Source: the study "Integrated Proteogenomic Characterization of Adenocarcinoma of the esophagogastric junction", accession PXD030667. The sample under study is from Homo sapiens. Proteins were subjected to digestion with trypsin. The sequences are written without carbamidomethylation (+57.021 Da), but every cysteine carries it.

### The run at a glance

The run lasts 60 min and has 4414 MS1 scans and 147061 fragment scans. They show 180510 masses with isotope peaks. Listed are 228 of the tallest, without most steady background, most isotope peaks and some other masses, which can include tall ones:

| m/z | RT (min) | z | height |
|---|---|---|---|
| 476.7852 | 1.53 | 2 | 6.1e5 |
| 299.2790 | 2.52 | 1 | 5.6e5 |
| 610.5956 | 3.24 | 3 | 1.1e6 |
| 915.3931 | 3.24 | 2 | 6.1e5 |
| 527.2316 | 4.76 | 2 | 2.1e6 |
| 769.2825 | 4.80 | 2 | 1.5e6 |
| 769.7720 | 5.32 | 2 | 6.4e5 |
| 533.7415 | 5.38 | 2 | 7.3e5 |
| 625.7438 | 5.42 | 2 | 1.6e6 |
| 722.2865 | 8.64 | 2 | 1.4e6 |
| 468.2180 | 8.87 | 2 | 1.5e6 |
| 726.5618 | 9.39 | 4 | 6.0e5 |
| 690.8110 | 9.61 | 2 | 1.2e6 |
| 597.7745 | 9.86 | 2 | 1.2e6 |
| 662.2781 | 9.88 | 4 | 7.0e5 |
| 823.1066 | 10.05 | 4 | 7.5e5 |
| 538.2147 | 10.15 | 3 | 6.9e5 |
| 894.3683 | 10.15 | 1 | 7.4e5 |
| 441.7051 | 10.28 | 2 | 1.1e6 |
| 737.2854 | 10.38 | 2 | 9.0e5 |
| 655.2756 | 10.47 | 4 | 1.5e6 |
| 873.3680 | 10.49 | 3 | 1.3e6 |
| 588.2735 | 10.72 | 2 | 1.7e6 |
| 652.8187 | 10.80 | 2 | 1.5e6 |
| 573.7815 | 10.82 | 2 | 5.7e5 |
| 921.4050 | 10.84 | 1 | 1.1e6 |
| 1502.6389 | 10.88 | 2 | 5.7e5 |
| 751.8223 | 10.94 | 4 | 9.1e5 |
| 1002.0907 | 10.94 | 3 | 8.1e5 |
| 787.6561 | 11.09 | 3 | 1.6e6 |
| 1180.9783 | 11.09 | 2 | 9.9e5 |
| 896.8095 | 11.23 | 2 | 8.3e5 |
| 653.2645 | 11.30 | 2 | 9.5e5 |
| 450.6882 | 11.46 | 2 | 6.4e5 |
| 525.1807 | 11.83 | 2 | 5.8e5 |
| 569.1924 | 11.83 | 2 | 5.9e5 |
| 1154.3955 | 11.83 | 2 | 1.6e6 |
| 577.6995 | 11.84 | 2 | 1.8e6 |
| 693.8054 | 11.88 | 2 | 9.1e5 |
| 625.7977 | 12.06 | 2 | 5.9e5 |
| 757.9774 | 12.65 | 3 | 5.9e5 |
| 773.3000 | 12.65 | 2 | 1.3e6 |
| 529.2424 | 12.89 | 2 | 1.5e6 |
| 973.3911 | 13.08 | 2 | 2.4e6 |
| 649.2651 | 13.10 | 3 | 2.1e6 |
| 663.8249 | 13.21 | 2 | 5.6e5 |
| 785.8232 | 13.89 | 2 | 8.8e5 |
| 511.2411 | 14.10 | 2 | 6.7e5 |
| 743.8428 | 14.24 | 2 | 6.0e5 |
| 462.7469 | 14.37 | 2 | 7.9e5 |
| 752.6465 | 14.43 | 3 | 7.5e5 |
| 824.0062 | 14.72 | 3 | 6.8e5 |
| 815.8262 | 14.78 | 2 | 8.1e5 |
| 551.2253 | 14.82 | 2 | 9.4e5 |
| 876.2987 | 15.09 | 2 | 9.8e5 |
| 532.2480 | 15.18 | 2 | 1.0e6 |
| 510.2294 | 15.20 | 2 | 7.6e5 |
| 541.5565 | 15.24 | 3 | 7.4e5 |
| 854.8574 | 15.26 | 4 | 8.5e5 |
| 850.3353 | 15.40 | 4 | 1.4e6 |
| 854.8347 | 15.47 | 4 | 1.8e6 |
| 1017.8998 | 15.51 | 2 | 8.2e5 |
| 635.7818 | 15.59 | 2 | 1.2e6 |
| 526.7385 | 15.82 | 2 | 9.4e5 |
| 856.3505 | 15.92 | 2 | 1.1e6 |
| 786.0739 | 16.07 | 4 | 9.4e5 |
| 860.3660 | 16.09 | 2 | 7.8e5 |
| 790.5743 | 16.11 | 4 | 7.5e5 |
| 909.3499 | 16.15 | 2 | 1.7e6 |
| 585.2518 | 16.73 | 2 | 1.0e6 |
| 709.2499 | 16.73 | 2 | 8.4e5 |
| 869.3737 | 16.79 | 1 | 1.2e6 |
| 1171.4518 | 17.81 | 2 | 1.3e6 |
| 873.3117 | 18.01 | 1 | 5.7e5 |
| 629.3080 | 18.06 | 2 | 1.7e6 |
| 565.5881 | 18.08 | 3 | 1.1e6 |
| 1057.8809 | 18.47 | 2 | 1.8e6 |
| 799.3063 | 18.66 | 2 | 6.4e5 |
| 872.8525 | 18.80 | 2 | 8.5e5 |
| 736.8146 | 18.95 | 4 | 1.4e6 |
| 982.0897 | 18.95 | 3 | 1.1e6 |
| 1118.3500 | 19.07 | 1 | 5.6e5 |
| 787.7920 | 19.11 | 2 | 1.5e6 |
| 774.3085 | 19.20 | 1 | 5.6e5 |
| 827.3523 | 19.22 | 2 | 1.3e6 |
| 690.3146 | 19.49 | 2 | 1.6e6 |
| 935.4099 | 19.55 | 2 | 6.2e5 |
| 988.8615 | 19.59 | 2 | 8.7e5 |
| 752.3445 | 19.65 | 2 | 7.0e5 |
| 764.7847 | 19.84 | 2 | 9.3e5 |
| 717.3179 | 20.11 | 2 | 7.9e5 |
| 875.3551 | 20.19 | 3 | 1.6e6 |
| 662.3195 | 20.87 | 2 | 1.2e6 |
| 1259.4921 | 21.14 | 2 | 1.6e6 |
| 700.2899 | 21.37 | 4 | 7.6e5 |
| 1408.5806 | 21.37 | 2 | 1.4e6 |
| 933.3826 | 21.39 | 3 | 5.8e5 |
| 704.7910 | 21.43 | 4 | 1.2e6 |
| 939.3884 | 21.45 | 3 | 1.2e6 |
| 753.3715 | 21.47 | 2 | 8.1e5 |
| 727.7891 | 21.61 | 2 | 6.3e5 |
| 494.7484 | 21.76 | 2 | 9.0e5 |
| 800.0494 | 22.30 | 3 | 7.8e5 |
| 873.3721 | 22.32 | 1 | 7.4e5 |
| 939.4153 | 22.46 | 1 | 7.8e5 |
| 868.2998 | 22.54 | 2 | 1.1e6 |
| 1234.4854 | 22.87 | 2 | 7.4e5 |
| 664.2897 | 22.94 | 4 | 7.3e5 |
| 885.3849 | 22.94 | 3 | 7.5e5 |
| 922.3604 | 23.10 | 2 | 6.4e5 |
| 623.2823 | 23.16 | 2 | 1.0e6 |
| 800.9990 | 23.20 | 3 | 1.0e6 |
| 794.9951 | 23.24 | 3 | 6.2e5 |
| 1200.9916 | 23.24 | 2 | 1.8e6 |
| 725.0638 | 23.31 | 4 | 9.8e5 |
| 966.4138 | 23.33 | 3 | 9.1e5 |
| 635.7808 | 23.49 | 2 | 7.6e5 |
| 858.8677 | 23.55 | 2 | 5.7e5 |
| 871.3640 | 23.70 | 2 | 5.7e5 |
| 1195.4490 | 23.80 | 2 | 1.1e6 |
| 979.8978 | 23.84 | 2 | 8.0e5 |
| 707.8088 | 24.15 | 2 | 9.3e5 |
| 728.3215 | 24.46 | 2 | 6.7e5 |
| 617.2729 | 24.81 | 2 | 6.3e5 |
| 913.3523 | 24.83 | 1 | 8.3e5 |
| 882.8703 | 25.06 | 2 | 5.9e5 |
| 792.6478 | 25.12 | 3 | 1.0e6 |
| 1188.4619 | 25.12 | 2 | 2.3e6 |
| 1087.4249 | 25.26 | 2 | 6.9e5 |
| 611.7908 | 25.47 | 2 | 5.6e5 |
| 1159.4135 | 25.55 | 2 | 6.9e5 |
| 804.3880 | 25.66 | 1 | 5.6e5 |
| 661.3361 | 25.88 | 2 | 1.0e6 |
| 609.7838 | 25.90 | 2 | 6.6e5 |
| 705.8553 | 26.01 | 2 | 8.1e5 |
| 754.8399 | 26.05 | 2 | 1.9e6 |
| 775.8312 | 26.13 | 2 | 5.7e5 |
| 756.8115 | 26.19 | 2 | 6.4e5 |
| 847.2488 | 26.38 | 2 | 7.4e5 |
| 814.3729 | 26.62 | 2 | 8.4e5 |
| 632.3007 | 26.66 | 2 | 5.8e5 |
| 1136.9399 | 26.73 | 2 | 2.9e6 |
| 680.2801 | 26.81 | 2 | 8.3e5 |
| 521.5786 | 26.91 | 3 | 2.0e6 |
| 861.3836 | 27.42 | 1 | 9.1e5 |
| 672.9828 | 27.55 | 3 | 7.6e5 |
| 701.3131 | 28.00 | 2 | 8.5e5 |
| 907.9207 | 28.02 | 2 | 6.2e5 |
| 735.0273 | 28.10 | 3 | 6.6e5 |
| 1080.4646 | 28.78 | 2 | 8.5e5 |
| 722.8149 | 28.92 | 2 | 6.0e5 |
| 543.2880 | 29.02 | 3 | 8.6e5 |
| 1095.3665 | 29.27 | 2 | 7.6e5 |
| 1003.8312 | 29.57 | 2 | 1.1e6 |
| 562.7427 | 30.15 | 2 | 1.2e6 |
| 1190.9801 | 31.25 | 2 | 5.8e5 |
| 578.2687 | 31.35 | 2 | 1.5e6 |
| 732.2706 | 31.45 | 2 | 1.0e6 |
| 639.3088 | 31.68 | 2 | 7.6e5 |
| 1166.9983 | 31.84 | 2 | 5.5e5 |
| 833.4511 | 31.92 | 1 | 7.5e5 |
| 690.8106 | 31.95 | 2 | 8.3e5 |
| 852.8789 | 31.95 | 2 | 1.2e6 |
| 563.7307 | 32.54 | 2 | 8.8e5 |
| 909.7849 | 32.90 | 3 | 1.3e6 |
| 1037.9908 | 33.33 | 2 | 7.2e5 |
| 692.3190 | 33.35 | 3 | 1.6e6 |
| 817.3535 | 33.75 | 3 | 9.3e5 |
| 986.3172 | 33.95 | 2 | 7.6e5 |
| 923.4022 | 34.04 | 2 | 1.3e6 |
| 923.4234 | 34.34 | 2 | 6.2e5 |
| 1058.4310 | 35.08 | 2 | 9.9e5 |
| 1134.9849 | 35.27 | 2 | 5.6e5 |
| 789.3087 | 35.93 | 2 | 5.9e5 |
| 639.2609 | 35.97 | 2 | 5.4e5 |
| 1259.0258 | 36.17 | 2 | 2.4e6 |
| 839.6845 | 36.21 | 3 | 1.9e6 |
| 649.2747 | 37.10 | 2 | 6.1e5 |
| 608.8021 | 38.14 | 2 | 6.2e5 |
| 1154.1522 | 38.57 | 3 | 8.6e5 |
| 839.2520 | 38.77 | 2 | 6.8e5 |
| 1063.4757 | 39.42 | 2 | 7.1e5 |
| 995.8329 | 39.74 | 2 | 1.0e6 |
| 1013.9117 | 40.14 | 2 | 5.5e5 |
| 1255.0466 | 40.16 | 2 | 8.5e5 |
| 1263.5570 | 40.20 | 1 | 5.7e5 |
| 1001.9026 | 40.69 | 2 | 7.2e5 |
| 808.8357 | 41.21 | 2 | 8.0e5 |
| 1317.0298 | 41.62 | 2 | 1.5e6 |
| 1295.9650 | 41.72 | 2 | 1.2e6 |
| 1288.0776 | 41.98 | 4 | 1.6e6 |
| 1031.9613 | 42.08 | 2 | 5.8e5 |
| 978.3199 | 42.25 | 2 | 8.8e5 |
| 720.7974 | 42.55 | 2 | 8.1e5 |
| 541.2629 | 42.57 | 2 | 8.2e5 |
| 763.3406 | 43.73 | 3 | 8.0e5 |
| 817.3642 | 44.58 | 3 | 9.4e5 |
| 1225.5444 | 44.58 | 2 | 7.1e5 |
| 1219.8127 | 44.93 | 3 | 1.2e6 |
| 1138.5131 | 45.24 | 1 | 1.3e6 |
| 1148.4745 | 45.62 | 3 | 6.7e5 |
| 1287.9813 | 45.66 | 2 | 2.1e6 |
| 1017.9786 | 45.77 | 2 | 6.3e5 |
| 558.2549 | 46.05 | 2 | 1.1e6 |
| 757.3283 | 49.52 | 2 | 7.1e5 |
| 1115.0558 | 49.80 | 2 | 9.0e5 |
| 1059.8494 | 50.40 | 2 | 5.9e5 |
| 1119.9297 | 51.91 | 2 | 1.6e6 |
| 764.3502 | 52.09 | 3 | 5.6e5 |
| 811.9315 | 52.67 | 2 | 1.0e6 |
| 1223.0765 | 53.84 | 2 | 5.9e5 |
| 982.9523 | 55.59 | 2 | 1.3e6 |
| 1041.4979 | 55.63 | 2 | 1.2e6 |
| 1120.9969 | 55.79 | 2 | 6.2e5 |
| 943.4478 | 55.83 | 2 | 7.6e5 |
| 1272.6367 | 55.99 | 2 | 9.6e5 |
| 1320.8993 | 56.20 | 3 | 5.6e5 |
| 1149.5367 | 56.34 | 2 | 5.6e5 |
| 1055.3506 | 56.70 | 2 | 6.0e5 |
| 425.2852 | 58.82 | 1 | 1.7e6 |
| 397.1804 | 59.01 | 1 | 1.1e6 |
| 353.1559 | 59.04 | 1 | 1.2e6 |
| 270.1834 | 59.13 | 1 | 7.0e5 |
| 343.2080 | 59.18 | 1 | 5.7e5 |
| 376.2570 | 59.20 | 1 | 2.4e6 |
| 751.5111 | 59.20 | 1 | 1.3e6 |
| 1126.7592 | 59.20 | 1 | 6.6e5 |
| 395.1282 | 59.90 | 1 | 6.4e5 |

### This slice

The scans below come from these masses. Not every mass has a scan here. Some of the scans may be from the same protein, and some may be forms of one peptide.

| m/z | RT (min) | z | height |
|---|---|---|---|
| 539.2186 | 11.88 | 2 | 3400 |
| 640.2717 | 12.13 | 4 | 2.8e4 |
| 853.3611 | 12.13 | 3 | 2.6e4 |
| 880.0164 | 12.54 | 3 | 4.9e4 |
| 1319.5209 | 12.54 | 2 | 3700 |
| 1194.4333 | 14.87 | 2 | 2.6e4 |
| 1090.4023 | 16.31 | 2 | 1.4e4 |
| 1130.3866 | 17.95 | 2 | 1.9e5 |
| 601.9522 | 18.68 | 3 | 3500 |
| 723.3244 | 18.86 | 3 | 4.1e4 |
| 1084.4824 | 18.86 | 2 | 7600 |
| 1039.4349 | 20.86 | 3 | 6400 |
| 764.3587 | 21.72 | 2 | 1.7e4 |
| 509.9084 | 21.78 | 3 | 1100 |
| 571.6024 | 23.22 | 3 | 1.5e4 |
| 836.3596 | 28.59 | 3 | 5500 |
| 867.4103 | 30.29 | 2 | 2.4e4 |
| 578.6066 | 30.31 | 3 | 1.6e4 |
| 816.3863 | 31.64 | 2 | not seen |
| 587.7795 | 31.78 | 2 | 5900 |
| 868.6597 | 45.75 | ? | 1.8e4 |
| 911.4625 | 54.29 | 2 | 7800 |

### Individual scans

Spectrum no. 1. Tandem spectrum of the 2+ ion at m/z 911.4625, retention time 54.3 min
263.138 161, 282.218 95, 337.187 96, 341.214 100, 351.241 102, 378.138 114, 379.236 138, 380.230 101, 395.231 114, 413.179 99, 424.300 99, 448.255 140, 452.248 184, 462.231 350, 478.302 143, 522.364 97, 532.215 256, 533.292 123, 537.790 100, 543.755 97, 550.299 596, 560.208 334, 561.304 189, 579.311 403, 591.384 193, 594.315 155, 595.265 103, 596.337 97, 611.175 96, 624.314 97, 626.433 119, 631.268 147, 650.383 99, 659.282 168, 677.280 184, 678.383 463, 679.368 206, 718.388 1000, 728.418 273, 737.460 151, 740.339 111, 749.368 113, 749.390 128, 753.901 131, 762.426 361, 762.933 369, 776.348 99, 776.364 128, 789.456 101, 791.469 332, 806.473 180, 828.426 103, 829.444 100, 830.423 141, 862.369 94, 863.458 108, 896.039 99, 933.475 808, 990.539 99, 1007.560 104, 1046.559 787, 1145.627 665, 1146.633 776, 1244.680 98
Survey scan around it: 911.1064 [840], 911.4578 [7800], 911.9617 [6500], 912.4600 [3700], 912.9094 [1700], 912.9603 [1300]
Peak labels:
378.138: int(S[+79.9663]PL)
395.231: int(PISP)
522.364: int(PLVVI)
550.299: y5
560.208: b5-H2O
579.311: b6-H3PO4
659.282: b6-H2O
677.280: b6
678.383: b7-H3PO4
718.388: y7
762.426: y15-H3PO4++
762.933: y15-H3PO4++ isotope
776.364: b7
791.469: b8-H3PO4
828.426: y8-H2O
933.475: y9
1046.559: y10
1145.627: y11
1146.633: y11 isotope
1244.680: y12
Putative peptide: EAS[+79.9663]PLVVISQPAPISPH
Conf.: strong
From: Calcium-binding and coiled-coil domain-containing protein 1 (CALCOCO1, Q9P1Z2)

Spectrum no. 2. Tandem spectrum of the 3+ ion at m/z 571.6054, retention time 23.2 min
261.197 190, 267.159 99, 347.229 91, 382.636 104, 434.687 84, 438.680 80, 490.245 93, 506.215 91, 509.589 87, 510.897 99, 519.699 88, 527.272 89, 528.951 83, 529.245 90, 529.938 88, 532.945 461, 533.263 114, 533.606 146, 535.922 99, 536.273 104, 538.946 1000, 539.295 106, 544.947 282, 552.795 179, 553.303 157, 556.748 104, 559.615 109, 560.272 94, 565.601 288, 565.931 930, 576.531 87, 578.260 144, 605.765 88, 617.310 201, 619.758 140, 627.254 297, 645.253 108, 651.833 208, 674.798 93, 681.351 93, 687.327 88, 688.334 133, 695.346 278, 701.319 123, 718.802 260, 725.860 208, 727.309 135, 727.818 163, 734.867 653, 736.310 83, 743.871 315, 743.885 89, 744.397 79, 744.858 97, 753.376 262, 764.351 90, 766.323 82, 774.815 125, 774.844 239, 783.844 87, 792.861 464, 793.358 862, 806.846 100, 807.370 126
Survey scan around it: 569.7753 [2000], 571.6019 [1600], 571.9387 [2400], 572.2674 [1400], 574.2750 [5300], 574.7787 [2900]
Peak labels:
347.229: y3
438.680: b7-H2O++
538.946: prec-H3PO4+++
552.795: y9++
565.601: prec-H2O+++
565.931: prec-NH3+++
578.260: b10-H3PO4++
617.310: y10++
627.254: b10++
651.833: y11-H3PO4++
674.798: b11-H2O++
695.346: y12-H3PO4++
718.802: b12-NH3++
727.309: b12++
734.867: b13-H3PO4++
743.871: y13-H3PO4++
774.844: b13-H2O++
783.844: b13++
792.861: y13++
793.358: y13++ isotope
Putative peptide: KPSS[+79.9663]EERETEISLK
Conf.: moderate
Alternative assignments: KPS[+79.9663]SEERETEISLK [very weak]
From: PC4 and SFRS1-interacting protein (PSIP1, O75475)

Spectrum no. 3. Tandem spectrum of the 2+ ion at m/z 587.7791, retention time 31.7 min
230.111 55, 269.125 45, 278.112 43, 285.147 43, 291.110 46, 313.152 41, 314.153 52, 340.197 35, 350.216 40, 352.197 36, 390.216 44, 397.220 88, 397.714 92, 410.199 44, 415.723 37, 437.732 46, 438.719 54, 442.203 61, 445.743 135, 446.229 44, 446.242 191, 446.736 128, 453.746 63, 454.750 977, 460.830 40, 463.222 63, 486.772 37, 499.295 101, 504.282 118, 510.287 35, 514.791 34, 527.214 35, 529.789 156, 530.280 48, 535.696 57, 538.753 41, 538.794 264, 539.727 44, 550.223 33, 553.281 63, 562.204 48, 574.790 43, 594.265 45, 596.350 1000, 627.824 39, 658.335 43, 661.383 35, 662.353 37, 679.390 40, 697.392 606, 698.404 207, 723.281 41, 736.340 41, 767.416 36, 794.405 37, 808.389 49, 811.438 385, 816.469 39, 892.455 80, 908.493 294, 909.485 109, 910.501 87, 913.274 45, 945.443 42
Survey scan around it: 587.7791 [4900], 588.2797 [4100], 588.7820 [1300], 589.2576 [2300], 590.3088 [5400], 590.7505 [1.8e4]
Peak labels:
230.111: y2
313.152: int(PNT)
340.197: y6-H2O++
397.220: y7-H2O++
397.714: y7-NH3++
410.199: int(PNTP)
445.743: y8-H2O++
446.242: y8-NH3++
454.750: y8++
499.295: y4
504.282: y9++
538.794: prec-H3PO4++
596.350: y5
679.390: y6-H2O
697.392: y6
794.405: y7-NH3
811.438: y7
908.493: y8
945.443: b8
Putative peptide: S[+79.9663]VPNTPLRPN
Conf.: very strong
From: Thyroid receptor-interacting protein 11 (TRIP11, Q15643)

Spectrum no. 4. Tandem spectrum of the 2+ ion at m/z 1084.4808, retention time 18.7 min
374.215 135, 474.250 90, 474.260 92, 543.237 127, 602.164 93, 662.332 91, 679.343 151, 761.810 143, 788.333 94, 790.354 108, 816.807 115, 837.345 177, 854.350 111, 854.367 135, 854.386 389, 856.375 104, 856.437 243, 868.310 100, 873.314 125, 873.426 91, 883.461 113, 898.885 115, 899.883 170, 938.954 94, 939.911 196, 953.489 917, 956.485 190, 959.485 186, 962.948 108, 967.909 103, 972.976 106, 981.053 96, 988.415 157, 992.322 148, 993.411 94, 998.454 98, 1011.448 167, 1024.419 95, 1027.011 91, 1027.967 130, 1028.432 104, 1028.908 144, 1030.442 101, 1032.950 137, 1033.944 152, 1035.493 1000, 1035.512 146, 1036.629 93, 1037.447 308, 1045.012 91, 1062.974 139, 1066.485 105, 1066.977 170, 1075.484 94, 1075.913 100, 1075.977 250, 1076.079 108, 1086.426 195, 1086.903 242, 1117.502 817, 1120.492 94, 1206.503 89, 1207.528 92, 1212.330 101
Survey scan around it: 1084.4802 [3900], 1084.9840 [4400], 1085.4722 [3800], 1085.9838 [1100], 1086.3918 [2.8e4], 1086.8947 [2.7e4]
Peak labels:
474.260: y4
662.332: y6
837.345: b8-NH3
854.367: b8
856.437: y8
953.489: y9
1011.448: b19++
1035.493: prec-H3PO4++
1075.484: prec-H2O++
1075.977: prec-NH3++
1117.502: b11-H3PO4
1120.492: y10
Putative peptide: GHTDTEGRPPS[+79.9663]PPPTSTPEK
Conf.: strong
From: Heat shock factor protein 1 (HSF1, Q00613)

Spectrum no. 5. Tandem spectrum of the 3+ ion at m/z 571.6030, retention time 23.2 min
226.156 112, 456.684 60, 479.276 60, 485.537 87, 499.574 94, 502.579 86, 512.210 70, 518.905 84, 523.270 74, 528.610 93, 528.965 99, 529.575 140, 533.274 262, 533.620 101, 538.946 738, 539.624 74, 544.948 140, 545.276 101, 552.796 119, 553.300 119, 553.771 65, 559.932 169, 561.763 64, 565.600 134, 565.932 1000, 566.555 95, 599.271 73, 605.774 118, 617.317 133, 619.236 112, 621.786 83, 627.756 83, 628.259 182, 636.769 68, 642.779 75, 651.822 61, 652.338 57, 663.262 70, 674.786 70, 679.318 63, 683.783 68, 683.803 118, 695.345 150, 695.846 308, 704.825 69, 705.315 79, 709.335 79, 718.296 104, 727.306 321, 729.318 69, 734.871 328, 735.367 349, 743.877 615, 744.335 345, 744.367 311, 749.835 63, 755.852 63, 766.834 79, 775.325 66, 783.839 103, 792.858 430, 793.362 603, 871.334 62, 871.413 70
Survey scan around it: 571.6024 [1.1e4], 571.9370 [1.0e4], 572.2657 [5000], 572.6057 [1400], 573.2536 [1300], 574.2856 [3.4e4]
Peak labels:
226.156: b2
479.276: y8-H2O++
512.210: b8++
538.946: prec-H3PO4+++
552.796: y9++
553.300: y9++ isotope
565.600: prec-H2O+++
565.932: prec-NH3+++
617.317: y10++
651.822: y11-H3PO4++
674.786: b11-H2O++
683.803: b11++
695.345: y12-H3PO4++
718.296: b12-H2O++
727.306: b12++
734.871: b13-H3PO4++
735.367: b13-H3PO4++ isotope
743.877: y13-H3PO4++
744.335: y12++
792.858: y13++
793.362: y13++ isotope
Putative peptide: KPSS[+79.9663]EERETEISLK
Conf.: moderate
Alternative assignments: KPS[+79.9663]SEERETEISLK [very weak]
From: PC4 and SFRS1-interacting protein (PSIP1, O75475)

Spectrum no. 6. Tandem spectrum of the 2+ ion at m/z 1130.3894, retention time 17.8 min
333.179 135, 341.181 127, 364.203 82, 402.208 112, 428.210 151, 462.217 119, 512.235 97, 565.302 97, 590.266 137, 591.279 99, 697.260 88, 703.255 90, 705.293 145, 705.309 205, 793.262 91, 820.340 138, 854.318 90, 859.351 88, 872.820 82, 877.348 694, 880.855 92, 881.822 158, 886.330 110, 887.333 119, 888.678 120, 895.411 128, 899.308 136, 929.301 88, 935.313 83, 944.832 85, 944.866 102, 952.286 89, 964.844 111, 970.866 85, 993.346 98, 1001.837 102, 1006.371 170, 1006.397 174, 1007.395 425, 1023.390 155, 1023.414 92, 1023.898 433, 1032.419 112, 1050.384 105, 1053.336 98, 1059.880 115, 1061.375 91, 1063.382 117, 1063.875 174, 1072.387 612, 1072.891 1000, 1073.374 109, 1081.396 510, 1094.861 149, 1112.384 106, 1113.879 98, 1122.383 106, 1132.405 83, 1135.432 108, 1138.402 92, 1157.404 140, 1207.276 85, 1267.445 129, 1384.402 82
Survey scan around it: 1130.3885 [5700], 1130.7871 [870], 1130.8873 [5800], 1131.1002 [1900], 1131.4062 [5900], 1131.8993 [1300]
Peak labels:
333.179: y3
341.181: b4-H2O
428.210: b5-H2O
462.217: y4
590.266: y5
705.309: y6
820.340: y7
859.351: y8-H2O
877.348: y8
1001.837: y17++
1006.397: y9
1081.396: prec-H3PO4++
1135.432: y10
Putative peptide: TGVTSTS[+79.9663]DS[+79.9663]EEEGDDQEGEK
Conf.: very weak
Alternative assignments: TGVTS[+79.9663]TSDS[+79.9663]EEEGDDQEGEK [very weak]; TGVT[+79.9663]STSDS[+79.9663]EEEGDDQEGEK [very weak]; TGVTS[+79.9663]TS[+79.9663]DSEEEGDDQEGEK [very weak]
From: PC4 and SFRS1-interacting protein (PSIP1, O75475), if the peptide is right

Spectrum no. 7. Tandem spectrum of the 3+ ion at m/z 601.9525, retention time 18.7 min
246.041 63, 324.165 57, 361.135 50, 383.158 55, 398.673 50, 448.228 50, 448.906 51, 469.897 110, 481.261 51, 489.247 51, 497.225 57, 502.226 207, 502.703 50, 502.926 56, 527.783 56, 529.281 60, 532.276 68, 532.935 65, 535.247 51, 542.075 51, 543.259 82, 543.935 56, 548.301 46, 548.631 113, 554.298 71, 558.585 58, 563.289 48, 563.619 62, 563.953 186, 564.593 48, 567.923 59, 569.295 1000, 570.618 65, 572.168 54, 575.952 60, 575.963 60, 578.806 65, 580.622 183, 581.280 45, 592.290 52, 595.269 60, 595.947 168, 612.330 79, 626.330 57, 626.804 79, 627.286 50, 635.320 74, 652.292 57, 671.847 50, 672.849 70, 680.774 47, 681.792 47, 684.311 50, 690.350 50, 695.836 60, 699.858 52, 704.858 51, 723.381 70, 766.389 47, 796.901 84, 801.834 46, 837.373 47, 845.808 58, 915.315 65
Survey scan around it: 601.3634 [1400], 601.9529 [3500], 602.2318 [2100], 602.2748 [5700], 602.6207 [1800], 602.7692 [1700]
Peak labels:
324.165: int(SVH)
502.226: y12+++
569.295: prec-H3PO4+++
580.622: prec-CH4SO+++
595.947: prec-H2O+++
626.804: y10++
635.320: y11-H3PO4++
652.292: y5
684.311: y11++
766.389: b14-H3PO4++
796.901: y14-H3PO4++
837.373: y14-NH3++
Putative peptide: LSVHDM[+15.9949]KPLDS[+79.9663]PGRR
Conf.: strong
From: Thyroid receptor-interacting protein 11 (TRIP11, Q15643)

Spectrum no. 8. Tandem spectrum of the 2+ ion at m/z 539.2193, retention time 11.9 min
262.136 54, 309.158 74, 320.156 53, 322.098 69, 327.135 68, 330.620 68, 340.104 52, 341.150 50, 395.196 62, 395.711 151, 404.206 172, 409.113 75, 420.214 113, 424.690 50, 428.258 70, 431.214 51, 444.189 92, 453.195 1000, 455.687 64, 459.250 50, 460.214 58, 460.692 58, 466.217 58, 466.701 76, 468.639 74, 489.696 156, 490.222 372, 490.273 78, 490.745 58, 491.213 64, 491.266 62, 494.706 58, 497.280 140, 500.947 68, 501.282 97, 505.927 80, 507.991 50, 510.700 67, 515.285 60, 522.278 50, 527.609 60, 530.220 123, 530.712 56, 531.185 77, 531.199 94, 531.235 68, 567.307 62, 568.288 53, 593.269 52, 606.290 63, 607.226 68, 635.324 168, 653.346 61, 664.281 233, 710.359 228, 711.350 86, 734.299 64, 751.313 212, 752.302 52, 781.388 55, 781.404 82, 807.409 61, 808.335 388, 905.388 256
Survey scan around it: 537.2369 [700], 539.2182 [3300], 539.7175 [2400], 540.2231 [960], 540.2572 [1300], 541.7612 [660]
Peak labels:
404.206: y9-H3PO4++
409.113: int(PGSS[+79.9663])
444.189: y9-H2O++
453.195: y9++
497.280: y5
530.220: prec-H2O++
530.712: prec-NH3++
664.281: y6
710.359: y8-H3PO4
751.313: y7
807.409: y9-H3PO4
808.335: y8
905.388: y9
Putative peptide: GDPGSS[+79.9663]PAGPR
Conf.: very strong
From: Calcium-binding and coiled-coil domain-containing protein 1 (CALCOCO1, Q9P1Z2)

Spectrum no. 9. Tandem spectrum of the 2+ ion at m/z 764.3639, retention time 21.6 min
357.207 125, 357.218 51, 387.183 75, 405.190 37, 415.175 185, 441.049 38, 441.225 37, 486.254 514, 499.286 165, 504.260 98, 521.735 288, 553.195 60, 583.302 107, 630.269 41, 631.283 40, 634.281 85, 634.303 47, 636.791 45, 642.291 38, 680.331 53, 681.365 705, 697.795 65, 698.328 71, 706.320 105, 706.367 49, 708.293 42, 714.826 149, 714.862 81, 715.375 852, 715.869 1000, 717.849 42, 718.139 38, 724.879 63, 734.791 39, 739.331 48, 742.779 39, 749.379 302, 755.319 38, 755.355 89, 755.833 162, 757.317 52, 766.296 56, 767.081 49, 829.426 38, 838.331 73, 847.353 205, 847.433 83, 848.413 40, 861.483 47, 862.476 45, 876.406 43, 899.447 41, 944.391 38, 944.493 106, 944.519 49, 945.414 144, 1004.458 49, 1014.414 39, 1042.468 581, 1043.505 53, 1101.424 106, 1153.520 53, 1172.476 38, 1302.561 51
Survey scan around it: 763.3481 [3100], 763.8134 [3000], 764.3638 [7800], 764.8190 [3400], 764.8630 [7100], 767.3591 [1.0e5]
Peak labels:
387.183: int(KEE)
415.175: b7-H2O++
486.254: b4
521.735: y9++
583.302: b5
681.365: y6
706.320: y12-NH3++
714.826: y12++
715.375: prec-H3PO4++
749.379: b7-H3PO4
755.355: prec-H2O++
847.353: b7
847.433: y8-H3PO4
944.493: y9-H3PO4
945.414: y8
1042.468: y9
Putative peptide: VKEEPPS[+79.9663]PPQSPR
Conf.: strong
From: Heat shock factor protein 1 (HSF1, Q00613)

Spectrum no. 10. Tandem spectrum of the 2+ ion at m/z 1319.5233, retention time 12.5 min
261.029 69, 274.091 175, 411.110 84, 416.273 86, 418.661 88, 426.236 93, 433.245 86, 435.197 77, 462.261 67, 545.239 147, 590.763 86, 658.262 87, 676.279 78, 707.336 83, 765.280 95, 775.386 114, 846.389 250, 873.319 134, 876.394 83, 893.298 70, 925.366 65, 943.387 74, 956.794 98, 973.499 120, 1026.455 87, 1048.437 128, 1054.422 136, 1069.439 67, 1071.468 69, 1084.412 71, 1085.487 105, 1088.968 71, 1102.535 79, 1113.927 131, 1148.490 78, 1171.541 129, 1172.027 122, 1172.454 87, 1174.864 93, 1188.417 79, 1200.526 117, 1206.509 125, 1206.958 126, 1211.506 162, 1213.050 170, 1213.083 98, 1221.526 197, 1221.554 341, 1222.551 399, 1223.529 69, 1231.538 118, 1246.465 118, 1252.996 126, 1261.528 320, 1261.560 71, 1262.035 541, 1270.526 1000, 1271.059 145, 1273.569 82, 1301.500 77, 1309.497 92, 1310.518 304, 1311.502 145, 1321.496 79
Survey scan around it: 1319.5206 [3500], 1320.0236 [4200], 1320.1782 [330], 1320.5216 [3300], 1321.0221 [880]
Peak labels:
462.261: y4
873.319: y14-NH3++
876.394: b8
925.366: y8-H2O
943.387: y8
973.499: y9-H3PO4
1071.468: y9
1102.535: y10-H3PO4
1172.454: b10
1200.526: y10
1211.506: b11-H3PO4
1246.465: b21++
1270.526: prec-H3PO4++
1309.497: b11
1310.518: prec-H2O++
Putative peptide: ETSVSKEDT[+79.9663]DHEEKAS[+79.9663]NEDVTK
Conf.: weak
Alternative assignments: ETS[+79.9663]VSKEDTDHEEKAS[+79.9663]NEDVTK [very weak]; ETSVS[+79.9663]KEDTDHEEKAS[+79.9663]NEDVTK [very weak]; ET[+79.9663]SVSKEDTDHEEKAS[+79.9663]NEDVTK [very weak]
From: PC4 and SFRS1-interacting protein (PSIP1, O75475), if the peptide is right

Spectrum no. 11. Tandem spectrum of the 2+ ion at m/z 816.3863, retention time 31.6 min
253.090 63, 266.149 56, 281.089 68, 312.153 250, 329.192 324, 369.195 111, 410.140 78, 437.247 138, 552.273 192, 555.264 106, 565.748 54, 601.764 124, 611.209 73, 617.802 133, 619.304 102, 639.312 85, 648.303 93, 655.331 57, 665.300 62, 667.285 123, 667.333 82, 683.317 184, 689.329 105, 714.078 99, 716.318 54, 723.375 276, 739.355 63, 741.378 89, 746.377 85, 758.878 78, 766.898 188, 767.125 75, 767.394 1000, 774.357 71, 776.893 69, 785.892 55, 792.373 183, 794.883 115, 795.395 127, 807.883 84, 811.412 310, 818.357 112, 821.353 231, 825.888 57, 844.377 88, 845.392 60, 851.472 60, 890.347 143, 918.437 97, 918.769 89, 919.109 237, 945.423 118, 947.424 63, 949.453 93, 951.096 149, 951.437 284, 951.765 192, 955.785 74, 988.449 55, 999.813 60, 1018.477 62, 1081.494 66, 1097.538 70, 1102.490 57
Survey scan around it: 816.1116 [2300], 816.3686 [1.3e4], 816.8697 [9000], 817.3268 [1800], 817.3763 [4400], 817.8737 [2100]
Peak labels:
253.090: int(HD)
329.192: y3
437.247: b4
552.273: b5
611.209: y5
617.802: y11-H3PO4++
665.300: b6-H2O
667.333: y12-H3PO4++
683.317: b6
716.318: y12++
723.375: y7-H3PO4
767.394: prec-H3PO4++
807.883: prec-NH3++
811.412: b7
821.353: y7
851.472: y8-H3PO4
949.453: y8
1097.538: y10-H3PO4
Putative peptide: LSVHDMKPLDS[+79.9663]PGR
Conf.: very strong
From: Thyroid receptor-interacting protein 11 (TRIP11, Q15643)

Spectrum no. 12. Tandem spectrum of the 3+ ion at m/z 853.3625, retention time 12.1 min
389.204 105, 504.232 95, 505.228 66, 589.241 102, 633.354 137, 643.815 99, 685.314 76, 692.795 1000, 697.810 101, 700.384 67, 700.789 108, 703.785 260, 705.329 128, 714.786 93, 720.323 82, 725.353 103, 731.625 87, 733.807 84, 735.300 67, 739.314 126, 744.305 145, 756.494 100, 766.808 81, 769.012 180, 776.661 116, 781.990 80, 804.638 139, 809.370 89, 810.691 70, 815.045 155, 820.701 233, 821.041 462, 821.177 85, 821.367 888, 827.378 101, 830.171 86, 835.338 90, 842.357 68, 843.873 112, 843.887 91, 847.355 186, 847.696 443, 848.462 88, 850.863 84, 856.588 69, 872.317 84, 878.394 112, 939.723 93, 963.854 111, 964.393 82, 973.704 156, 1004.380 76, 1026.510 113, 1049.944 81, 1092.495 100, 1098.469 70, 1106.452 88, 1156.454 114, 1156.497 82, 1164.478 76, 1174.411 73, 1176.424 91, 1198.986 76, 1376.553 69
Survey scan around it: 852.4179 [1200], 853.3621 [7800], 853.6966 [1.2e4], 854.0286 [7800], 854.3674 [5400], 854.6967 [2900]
Peak labels:
504.232: b5
705.329: y6
733.807: y12++
735.300: b13-H2O++
744.305: b13++
776.661: y20+++
820.701: prec-H3PO4+++
821.041: prec-H3PO4+++ isotope
843.873: b15++
847.355: prec-H2O+++
847.696: prec-NH3+++
878.394: b16-H3PO4++
1106.452: b19++
1164.478: y20++
Putative peptide: ETSVSKEDTDHEEKAS[+79.9663]NEDVTK
Conf.: strong
From: PC4 and SFRS1-interacting protein (PSIP1, O75475)

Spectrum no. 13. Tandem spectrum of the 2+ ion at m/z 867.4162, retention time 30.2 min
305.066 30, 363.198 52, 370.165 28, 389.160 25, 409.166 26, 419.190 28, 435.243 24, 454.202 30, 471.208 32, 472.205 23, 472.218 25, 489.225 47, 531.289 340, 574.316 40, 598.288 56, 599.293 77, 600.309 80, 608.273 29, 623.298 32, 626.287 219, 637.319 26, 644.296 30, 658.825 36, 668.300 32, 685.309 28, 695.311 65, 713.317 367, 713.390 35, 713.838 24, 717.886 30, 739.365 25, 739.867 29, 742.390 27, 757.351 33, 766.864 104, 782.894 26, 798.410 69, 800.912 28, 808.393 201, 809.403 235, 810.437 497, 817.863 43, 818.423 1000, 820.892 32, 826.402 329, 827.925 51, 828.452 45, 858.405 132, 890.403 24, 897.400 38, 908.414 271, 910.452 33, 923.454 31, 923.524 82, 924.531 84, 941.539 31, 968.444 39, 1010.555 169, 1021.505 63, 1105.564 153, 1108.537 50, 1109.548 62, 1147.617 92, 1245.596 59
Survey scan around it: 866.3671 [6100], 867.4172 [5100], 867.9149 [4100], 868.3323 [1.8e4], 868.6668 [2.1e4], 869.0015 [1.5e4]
Peak labels:
363.198: y3
472.205: b5-NH3
489.225: b5
531.289: y5
574.316: y11-H3PO4++
598.288: a6
600.309: y6-H3PO4
608.273: b6-H2O
623.298: y11++
626.287: b6
658.825: y12++
695.311: b7-H2O
713.317: b7
713.390: y7-H3PO4
713.838: y13-H2O++
757.351: y14-H2O++
798.410: a8
808.393: b8-H2O
810.437: y8-H3PO4
818.423: prec-H3PO4++
826.402: b8
858.405: prec-H2O++
890.403: y8-H2O
908.414: y8
923.454: b9
923.524: y9-H3PO4
924.531: y9-H3PO4 isotope
1010.555: y10-H3PO4
1021.505: y9
1105.564: b11-H3PO4
1108.537: y10
1109.548: y10 isotope
1147.617: y11-H3PO4
1245.596: y11
Putative peptide: TTSQAHSLPLS[+79.9663]PASTR
Conf.: very strong
From: Nuclear factor NF-kappa-B p105 subunit (NFKB1, P19838)

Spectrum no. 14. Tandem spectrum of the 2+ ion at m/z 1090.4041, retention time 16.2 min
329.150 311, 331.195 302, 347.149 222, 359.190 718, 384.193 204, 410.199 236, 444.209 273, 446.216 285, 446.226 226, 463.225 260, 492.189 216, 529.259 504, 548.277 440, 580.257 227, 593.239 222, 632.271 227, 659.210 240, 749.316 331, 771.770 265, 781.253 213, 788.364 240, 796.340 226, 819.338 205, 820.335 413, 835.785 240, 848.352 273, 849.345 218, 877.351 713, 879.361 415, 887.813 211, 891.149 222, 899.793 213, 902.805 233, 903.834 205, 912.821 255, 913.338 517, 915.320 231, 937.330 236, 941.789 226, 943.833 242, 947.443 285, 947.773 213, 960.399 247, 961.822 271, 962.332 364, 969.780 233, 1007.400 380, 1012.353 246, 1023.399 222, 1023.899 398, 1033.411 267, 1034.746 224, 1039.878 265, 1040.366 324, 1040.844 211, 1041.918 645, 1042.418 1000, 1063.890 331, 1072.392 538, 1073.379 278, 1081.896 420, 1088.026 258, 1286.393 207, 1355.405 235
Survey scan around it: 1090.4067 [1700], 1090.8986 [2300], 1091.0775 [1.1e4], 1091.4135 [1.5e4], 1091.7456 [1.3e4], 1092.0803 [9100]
Peak labels:
331.195: a4
359.190: b4
444.209: y4-H2O
446.226: b5
529.259: b6-H2O
749.316: b8
820.335: y7
877.351: y8
902.805: y16-NH3++
961.822: y17++
962.332: y17++ isotope
1039.878: y19++
1081.896: prec-NH3++
Putative peptide: TGVTSTSDS[+79.9663]EEEGDDQEGEK
Conf.: weak
Alternative assignments: TGVTSTS[+79.9663]DSEEEGDDQEGEK [very weak]; TGVTST[+79.9663]SDSEEEGDDQEGEK [very weak]; TGVTS[+79.9663]TSDSEEEGDDQEGEK [very weak]
From: PC4 and SFRS1-interacting protein (PSIP1, O75475)

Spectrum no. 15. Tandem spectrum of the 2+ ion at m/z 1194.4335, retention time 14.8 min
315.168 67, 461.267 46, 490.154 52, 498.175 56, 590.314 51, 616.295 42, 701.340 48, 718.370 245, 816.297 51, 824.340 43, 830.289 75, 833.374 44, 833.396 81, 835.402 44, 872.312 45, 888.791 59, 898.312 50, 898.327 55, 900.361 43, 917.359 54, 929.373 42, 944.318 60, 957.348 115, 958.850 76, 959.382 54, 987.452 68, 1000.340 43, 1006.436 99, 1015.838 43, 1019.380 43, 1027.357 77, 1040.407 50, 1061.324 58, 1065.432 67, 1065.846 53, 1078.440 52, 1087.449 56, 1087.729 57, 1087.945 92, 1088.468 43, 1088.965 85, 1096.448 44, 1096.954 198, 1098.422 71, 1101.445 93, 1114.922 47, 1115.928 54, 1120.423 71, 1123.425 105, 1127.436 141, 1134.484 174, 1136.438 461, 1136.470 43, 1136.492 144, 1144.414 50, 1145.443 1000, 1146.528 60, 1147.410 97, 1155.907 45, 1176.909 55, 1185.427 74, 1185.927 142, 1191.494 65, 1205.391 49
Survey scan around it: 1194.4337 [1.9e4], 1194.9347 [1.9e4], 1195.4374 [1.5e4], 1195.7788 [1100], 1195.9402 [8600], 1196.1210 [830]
Peak labels:
461.267: y4
590.314: y5
616.295: b7-H3PO4
701.340: y6-NH3
718.370: y6
833.396: y7
872.312: y15-H3PO4++
898.312: b9-H3PO4
1027.357: b10-H3PO4
1065.846: y18++
1134.484: y10
1145.443: prec-H3PO4++
1185.427: prec-H2O++
1185.927: prec-NH3++
Putative peptide: TGVTSTS[+79.9663]DS[+79.9663]EEEGDDQEGEKK
Conf.: weak
Alternative assignments: T[+79.9663]GVTSTSDS[+79.9663]EEEGDDQEGEKK [very weak]
From: PC4 and SFRS1-interacting protein (PSIP1, O75475), if the peptide is right

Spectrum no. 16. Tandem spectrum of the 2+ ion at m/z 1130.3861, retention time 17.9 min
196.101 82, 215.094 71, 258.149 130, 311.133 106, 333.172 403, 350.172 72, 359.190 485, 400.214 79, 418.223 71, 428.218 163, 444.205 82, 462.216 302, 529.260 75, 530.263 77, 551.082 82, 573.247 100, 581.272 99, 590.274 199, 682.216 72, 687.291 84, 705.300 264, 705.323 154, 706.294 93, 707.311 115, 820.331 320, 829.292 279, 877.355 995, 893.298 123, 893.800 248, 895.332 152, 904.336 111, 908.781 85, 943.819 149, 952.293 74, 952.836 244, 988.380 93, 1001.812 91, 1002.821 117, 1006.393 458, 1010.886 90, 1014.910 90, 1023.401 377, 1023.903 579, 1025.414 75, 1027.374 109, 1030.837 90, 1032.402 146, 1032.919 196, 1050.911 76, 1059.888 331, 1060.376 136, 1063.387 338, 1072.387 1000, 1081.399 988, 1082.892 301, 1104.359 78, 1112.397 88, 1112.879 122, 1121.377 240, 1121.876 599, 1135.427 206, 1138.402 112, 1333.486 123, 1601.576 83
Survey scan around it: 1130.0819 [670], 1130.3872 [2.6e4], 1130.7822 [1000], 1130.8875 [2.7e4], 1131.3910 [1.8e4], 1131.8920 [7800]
Peak labels:
333.172: y3
359.190: b4
428.218: b5-H3PO4
444.205: y4-H2O
462.216: y4
529.260: b6-H3PO4
573.247: y5-NH3
590.274: y5
687.291: y6-H2O
705.300: y6
820.331: y7
829.292: b8
877.355: y8
952.836: y17-H3PO4++
988.380: y9-H2O
1001.812: y17++
1006.393: y9
1081.399: prec-H3PO4++
1121.377: prec-H2O++
1121.876: prec-NH3++
1135.427: y10
1333.486: y12-H3PO4
Putative peptide: TGVTS[+79.9663]TSDS[+79.9663]EEEGDDQEGEK
Conf.: weak
Alternative assignments: TGVTSTS[+79.9663]DS[+79.9663]EEEGDDQEGEK [very weak]; TGVTST[+79.9663]SDS[+79.9663]EEEGDDQEGEK [very weak]
From: PC4 and SFRS1-interacting protein (PSIP1, O75475)

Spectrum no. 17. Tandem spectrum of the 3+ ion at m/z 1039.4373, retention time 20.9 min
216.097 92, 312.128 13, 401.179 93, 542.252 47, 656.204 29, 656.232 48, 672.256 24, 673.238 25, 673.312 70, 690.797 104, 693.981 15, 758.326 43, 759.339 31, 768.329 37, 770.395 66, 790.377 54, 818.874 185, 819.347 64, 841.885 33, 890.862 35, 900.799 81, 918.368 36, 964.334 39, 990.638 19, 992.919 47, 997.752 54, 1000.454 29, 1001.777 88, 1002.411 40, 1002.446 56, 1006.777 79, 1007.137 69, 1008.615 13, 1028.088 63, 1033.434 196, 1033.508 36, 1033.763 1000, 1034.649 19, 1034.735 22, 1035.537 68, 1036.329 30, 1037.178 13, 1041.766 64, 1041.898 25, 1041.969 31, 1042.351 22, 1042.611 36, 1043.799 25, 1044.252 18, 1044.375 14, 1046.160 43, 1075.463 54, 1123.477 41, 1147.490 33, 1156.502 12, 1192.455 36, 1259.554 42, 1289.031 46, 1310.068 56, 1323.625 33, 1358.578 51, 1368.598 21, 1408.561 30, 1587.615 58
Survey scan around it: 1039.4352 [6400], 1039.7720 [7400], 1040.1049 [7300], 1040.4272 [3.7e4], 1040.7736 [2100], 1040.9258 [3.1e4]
Peak labels:
216.097: b2
312.128: b3-H2O
401.179: b4
542.252: y4
672.256: b7-H2O
673.238: b7-NH3
758.326: y6
918.368: b9
1002.411: y8
1006.777: prec-H3PO4+++
1033.434: prec-H2O+++
1033.763: prec-NH3+++
1041.898: y17-NH3++
1358.578: y23++
Putative peptide: QSNASSDVEVEEKETSVS[+79.9663]KEDTDHEEK
Conf.: very weak
Alternative assignments: QSNASSDVEVEEKETS[+79.9663]VSKEDTDHEEK [very weak]; QSNASSDVEVEEKET[+79.9663]SVSKEDTDHEEK [very weak]
From: PC4 and SFRS1-interacting protein (PSIP1, O75475), if the peptide is right

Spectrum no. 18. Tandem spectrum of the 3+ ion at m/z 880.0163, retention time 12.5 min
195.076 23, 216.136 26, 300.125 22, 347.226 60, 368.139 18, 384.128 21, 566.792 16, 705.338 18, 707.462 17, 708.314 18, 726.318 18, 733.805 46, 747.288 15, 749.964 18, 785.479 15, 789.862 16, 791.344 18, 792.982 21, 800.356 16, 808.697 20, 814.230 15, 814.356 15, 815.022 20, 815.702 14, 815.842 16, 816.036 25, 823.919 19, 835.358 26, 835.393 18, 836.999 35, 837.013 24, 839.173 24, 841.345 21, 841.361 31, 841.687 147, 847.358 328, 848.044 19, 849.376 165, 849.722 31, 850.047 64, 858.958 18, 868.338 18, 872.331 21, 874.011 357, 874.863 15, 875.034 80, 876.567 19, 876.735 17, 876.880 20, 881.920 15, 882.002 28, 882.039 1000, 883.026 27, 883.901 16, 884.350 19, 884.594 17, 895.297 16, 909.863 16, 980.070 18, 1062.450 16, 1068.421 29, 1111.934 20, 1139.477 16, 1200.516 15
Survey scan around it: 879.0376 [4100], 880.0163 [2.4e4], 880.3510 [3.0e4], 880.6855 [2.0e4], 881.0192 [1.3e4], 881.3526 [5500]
Peak labels:
347.226: y3
705.338: y6
733.805: y12++
836.999: y21+++
841.345: b7
847.358: prec-H3PO4+++
872.331: y7
874.011: prec-H2O+++
874.863: b15-H2O++
1062.450: y18-H3PO4++
1200.516: y10
Putative peptide: ETSVS[+79.9663]KEDTDHEEKAS[+79.9663]NEDVTK
Conf.: weak
Alternative assignments: ETS[+79.9663]VSKEDTDHEEKAS[+79.9663]NEDVTK [very weak]; ET[+79.9663]SVSKEDTDHEEKAS[+79.9663]NEDVTK [very weak]
From: PC4 and SFRS1-interacting protein (PSIP1, O75475)

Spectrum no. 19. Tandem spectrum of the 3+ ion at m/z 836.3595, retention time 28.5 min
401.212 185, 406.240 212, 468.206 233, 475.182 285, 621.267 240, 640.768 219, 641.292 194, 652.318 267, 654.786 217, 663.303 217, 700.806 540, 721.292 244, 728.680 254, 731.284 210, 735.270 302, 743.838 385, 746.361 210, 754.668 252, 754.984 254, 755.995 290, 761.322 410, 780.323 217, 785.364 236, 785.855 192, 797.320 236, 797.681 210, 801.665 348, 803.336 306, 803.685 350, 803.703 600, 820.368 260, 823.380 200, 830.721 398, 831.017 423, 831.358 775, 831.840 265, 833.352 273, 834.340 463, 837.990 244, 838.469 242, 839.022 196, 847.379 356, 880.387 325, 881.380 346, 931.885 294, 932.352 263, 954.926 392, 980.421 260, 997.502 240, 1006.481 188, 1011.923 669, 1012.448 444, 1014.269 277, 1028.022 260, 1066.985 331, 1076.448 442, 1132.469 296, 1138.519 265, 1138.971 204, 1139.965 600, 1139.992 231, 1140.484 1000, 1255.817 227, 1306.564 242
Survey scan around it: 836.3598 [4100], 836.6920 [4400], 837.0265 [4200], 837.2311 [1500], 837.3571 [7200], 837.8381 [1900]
Peak labels:
468.206: b4-H2O
663.303: y12-H2O++
700.806: y13++
731.284: b6-NH3
743.838: b13++
785.364: b14-H3PO4++
803.336: y21+++
803.703: prec-H3PO4+++
823.380: y8-NH3
834.340: b14++
847.379: b7
880.387: y16++
1139.992: y20++
Putative peptide: VEQEDFVMEGHGKT[+79.9663]PPPGEESK
Conf.: moderate
Alternative assignments: VEQEDFVMEGHGKTPPPGEES[+79.9663]K [very weak]
From: Isoform 3 of Trinucleotide repeat-containing gene 6B protein (TNRC6B, Q9UPQ9-2)

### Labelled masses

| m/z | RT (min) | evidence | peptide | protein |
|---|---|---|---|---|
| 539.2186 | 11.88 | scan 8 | GDPGSS[+79.9663]PAGPR | CALCOCO1 |
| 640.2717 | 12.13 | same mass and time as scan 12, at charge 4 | ETSVSKEDTDHEEKAS[+79.9663]NEDVTK | PSIP1 |
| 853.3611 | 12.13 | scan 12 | ETSVSKEDTDHEEKAS[+79.9663]NEDVTK | PSIP1 |
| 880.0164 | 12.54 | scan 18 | ETSVS[+79.9663]KEDTDHEEKAS[+79.9663]NEDVTK (site uncertain) | PSIP1 |
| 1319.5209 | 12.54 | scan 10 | ETSVSKEDT[+79.9663]DHEEKAS[+79.9663]NEDVTK (only a guess) | PSIP1, if the peptide is right |
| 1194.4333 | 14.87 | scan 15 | TGVTSTS[+79.9663]DS[+79.9663]EEEGDDQEGEKK (uncertain) | PSIP1, if the peptide is right |
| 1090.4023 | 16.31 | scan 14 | TGVTSTSDS[+79.9663]EEEGDDQEGEK (site uncertain) | PSIP1 |
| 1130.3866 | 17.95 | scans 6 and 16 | TGVTS[+79.9663]TSDS[+79.9663]EEEGDDQEGEK (site uncertain) | PSIP1 |
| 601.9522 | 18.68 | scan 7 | LSVHDM[+15.9949]KPLDS[+79.9663]PGRR | TRIP11 |
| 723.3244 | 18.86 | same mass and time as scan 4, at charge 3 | GHTDTEGRPPS[+79.9663]PPPTSTPEK | HSF1 |
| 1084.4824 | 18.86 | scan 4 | GHTDTEGRPPS[+79.9663]PPPTSTPEK | HSF1 |
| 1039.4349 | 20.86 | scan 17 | QSNASSDVEVEEKETSVS[+79.9663]KEDTDHEEK (only a guess) | PSIP1, if the peptide is right |
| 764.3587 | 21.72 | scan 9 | VKEEPPS[+79.9663]PPQSPR | HSF1 |
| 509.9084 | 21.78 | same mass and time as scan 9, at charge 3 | VKEEPPS[+79.9663]PPQSPR | HSF1 |
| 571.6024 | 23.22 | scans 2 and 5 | KPSS[+79.9663]EERETEISLK (site uncertain) | PSIP1 |
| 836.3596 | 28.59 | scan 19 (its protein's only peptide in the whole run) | VEQEDFVMEGHGKT[+79.9663]PPPGEESK (site uncertain) | TNRC6B (rests on one peptide) |
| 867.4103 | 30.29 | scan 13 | TTSQAHSLPLS[+79.9663]PASTR | NFKB1 |
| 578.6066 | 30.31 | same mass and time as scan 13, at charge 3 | TTSQAHSLPLS[+79.9663]PASTR | NFKB1 |
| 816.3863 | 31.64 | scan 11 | LSVHDMKPLDS[+79.9663]PGR | TRIP11 |
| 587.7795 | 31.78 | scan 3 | S[+79.9663]VPNTPLRPN | TRIP11 |
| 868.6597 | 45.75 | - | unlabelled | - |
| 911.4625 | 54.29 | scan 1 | EAS[+79.9663]PLVVISQPAPISPH | CALCOCO1 |

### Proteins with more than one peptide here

- Scans 1 and 8: 2 peptides of Calcium-binding and coiled-coil domain-containing protein 1 (CALCOCO1, Q9P1Z2). These scans cover residues 558-585 of its 691 residues.
- Scans 2, 5, 12, 14, 16 and 18: 3 peptides of PC4 and SFRS1-interacting protein (PSIP1, O75475). These scans cover residues 114-135, 267-286 and 511-524 of its 530 residues. Scans 6, 10, 15 and 17 may belong here too.
- Scans 3, 7 and 11: 3 peptides of Thyroid receptor-interacting protein 11 (TRIP11, Q15643). These scans cover residues 1842-1851 and 1881-1895 of its 1979 residues.
- Scans 4 and 9: 2 peptides of Heat shock factor protein 1 (HSF1, Q00613). These scans cover residues 297-309 and 353-372 of its 529 residues.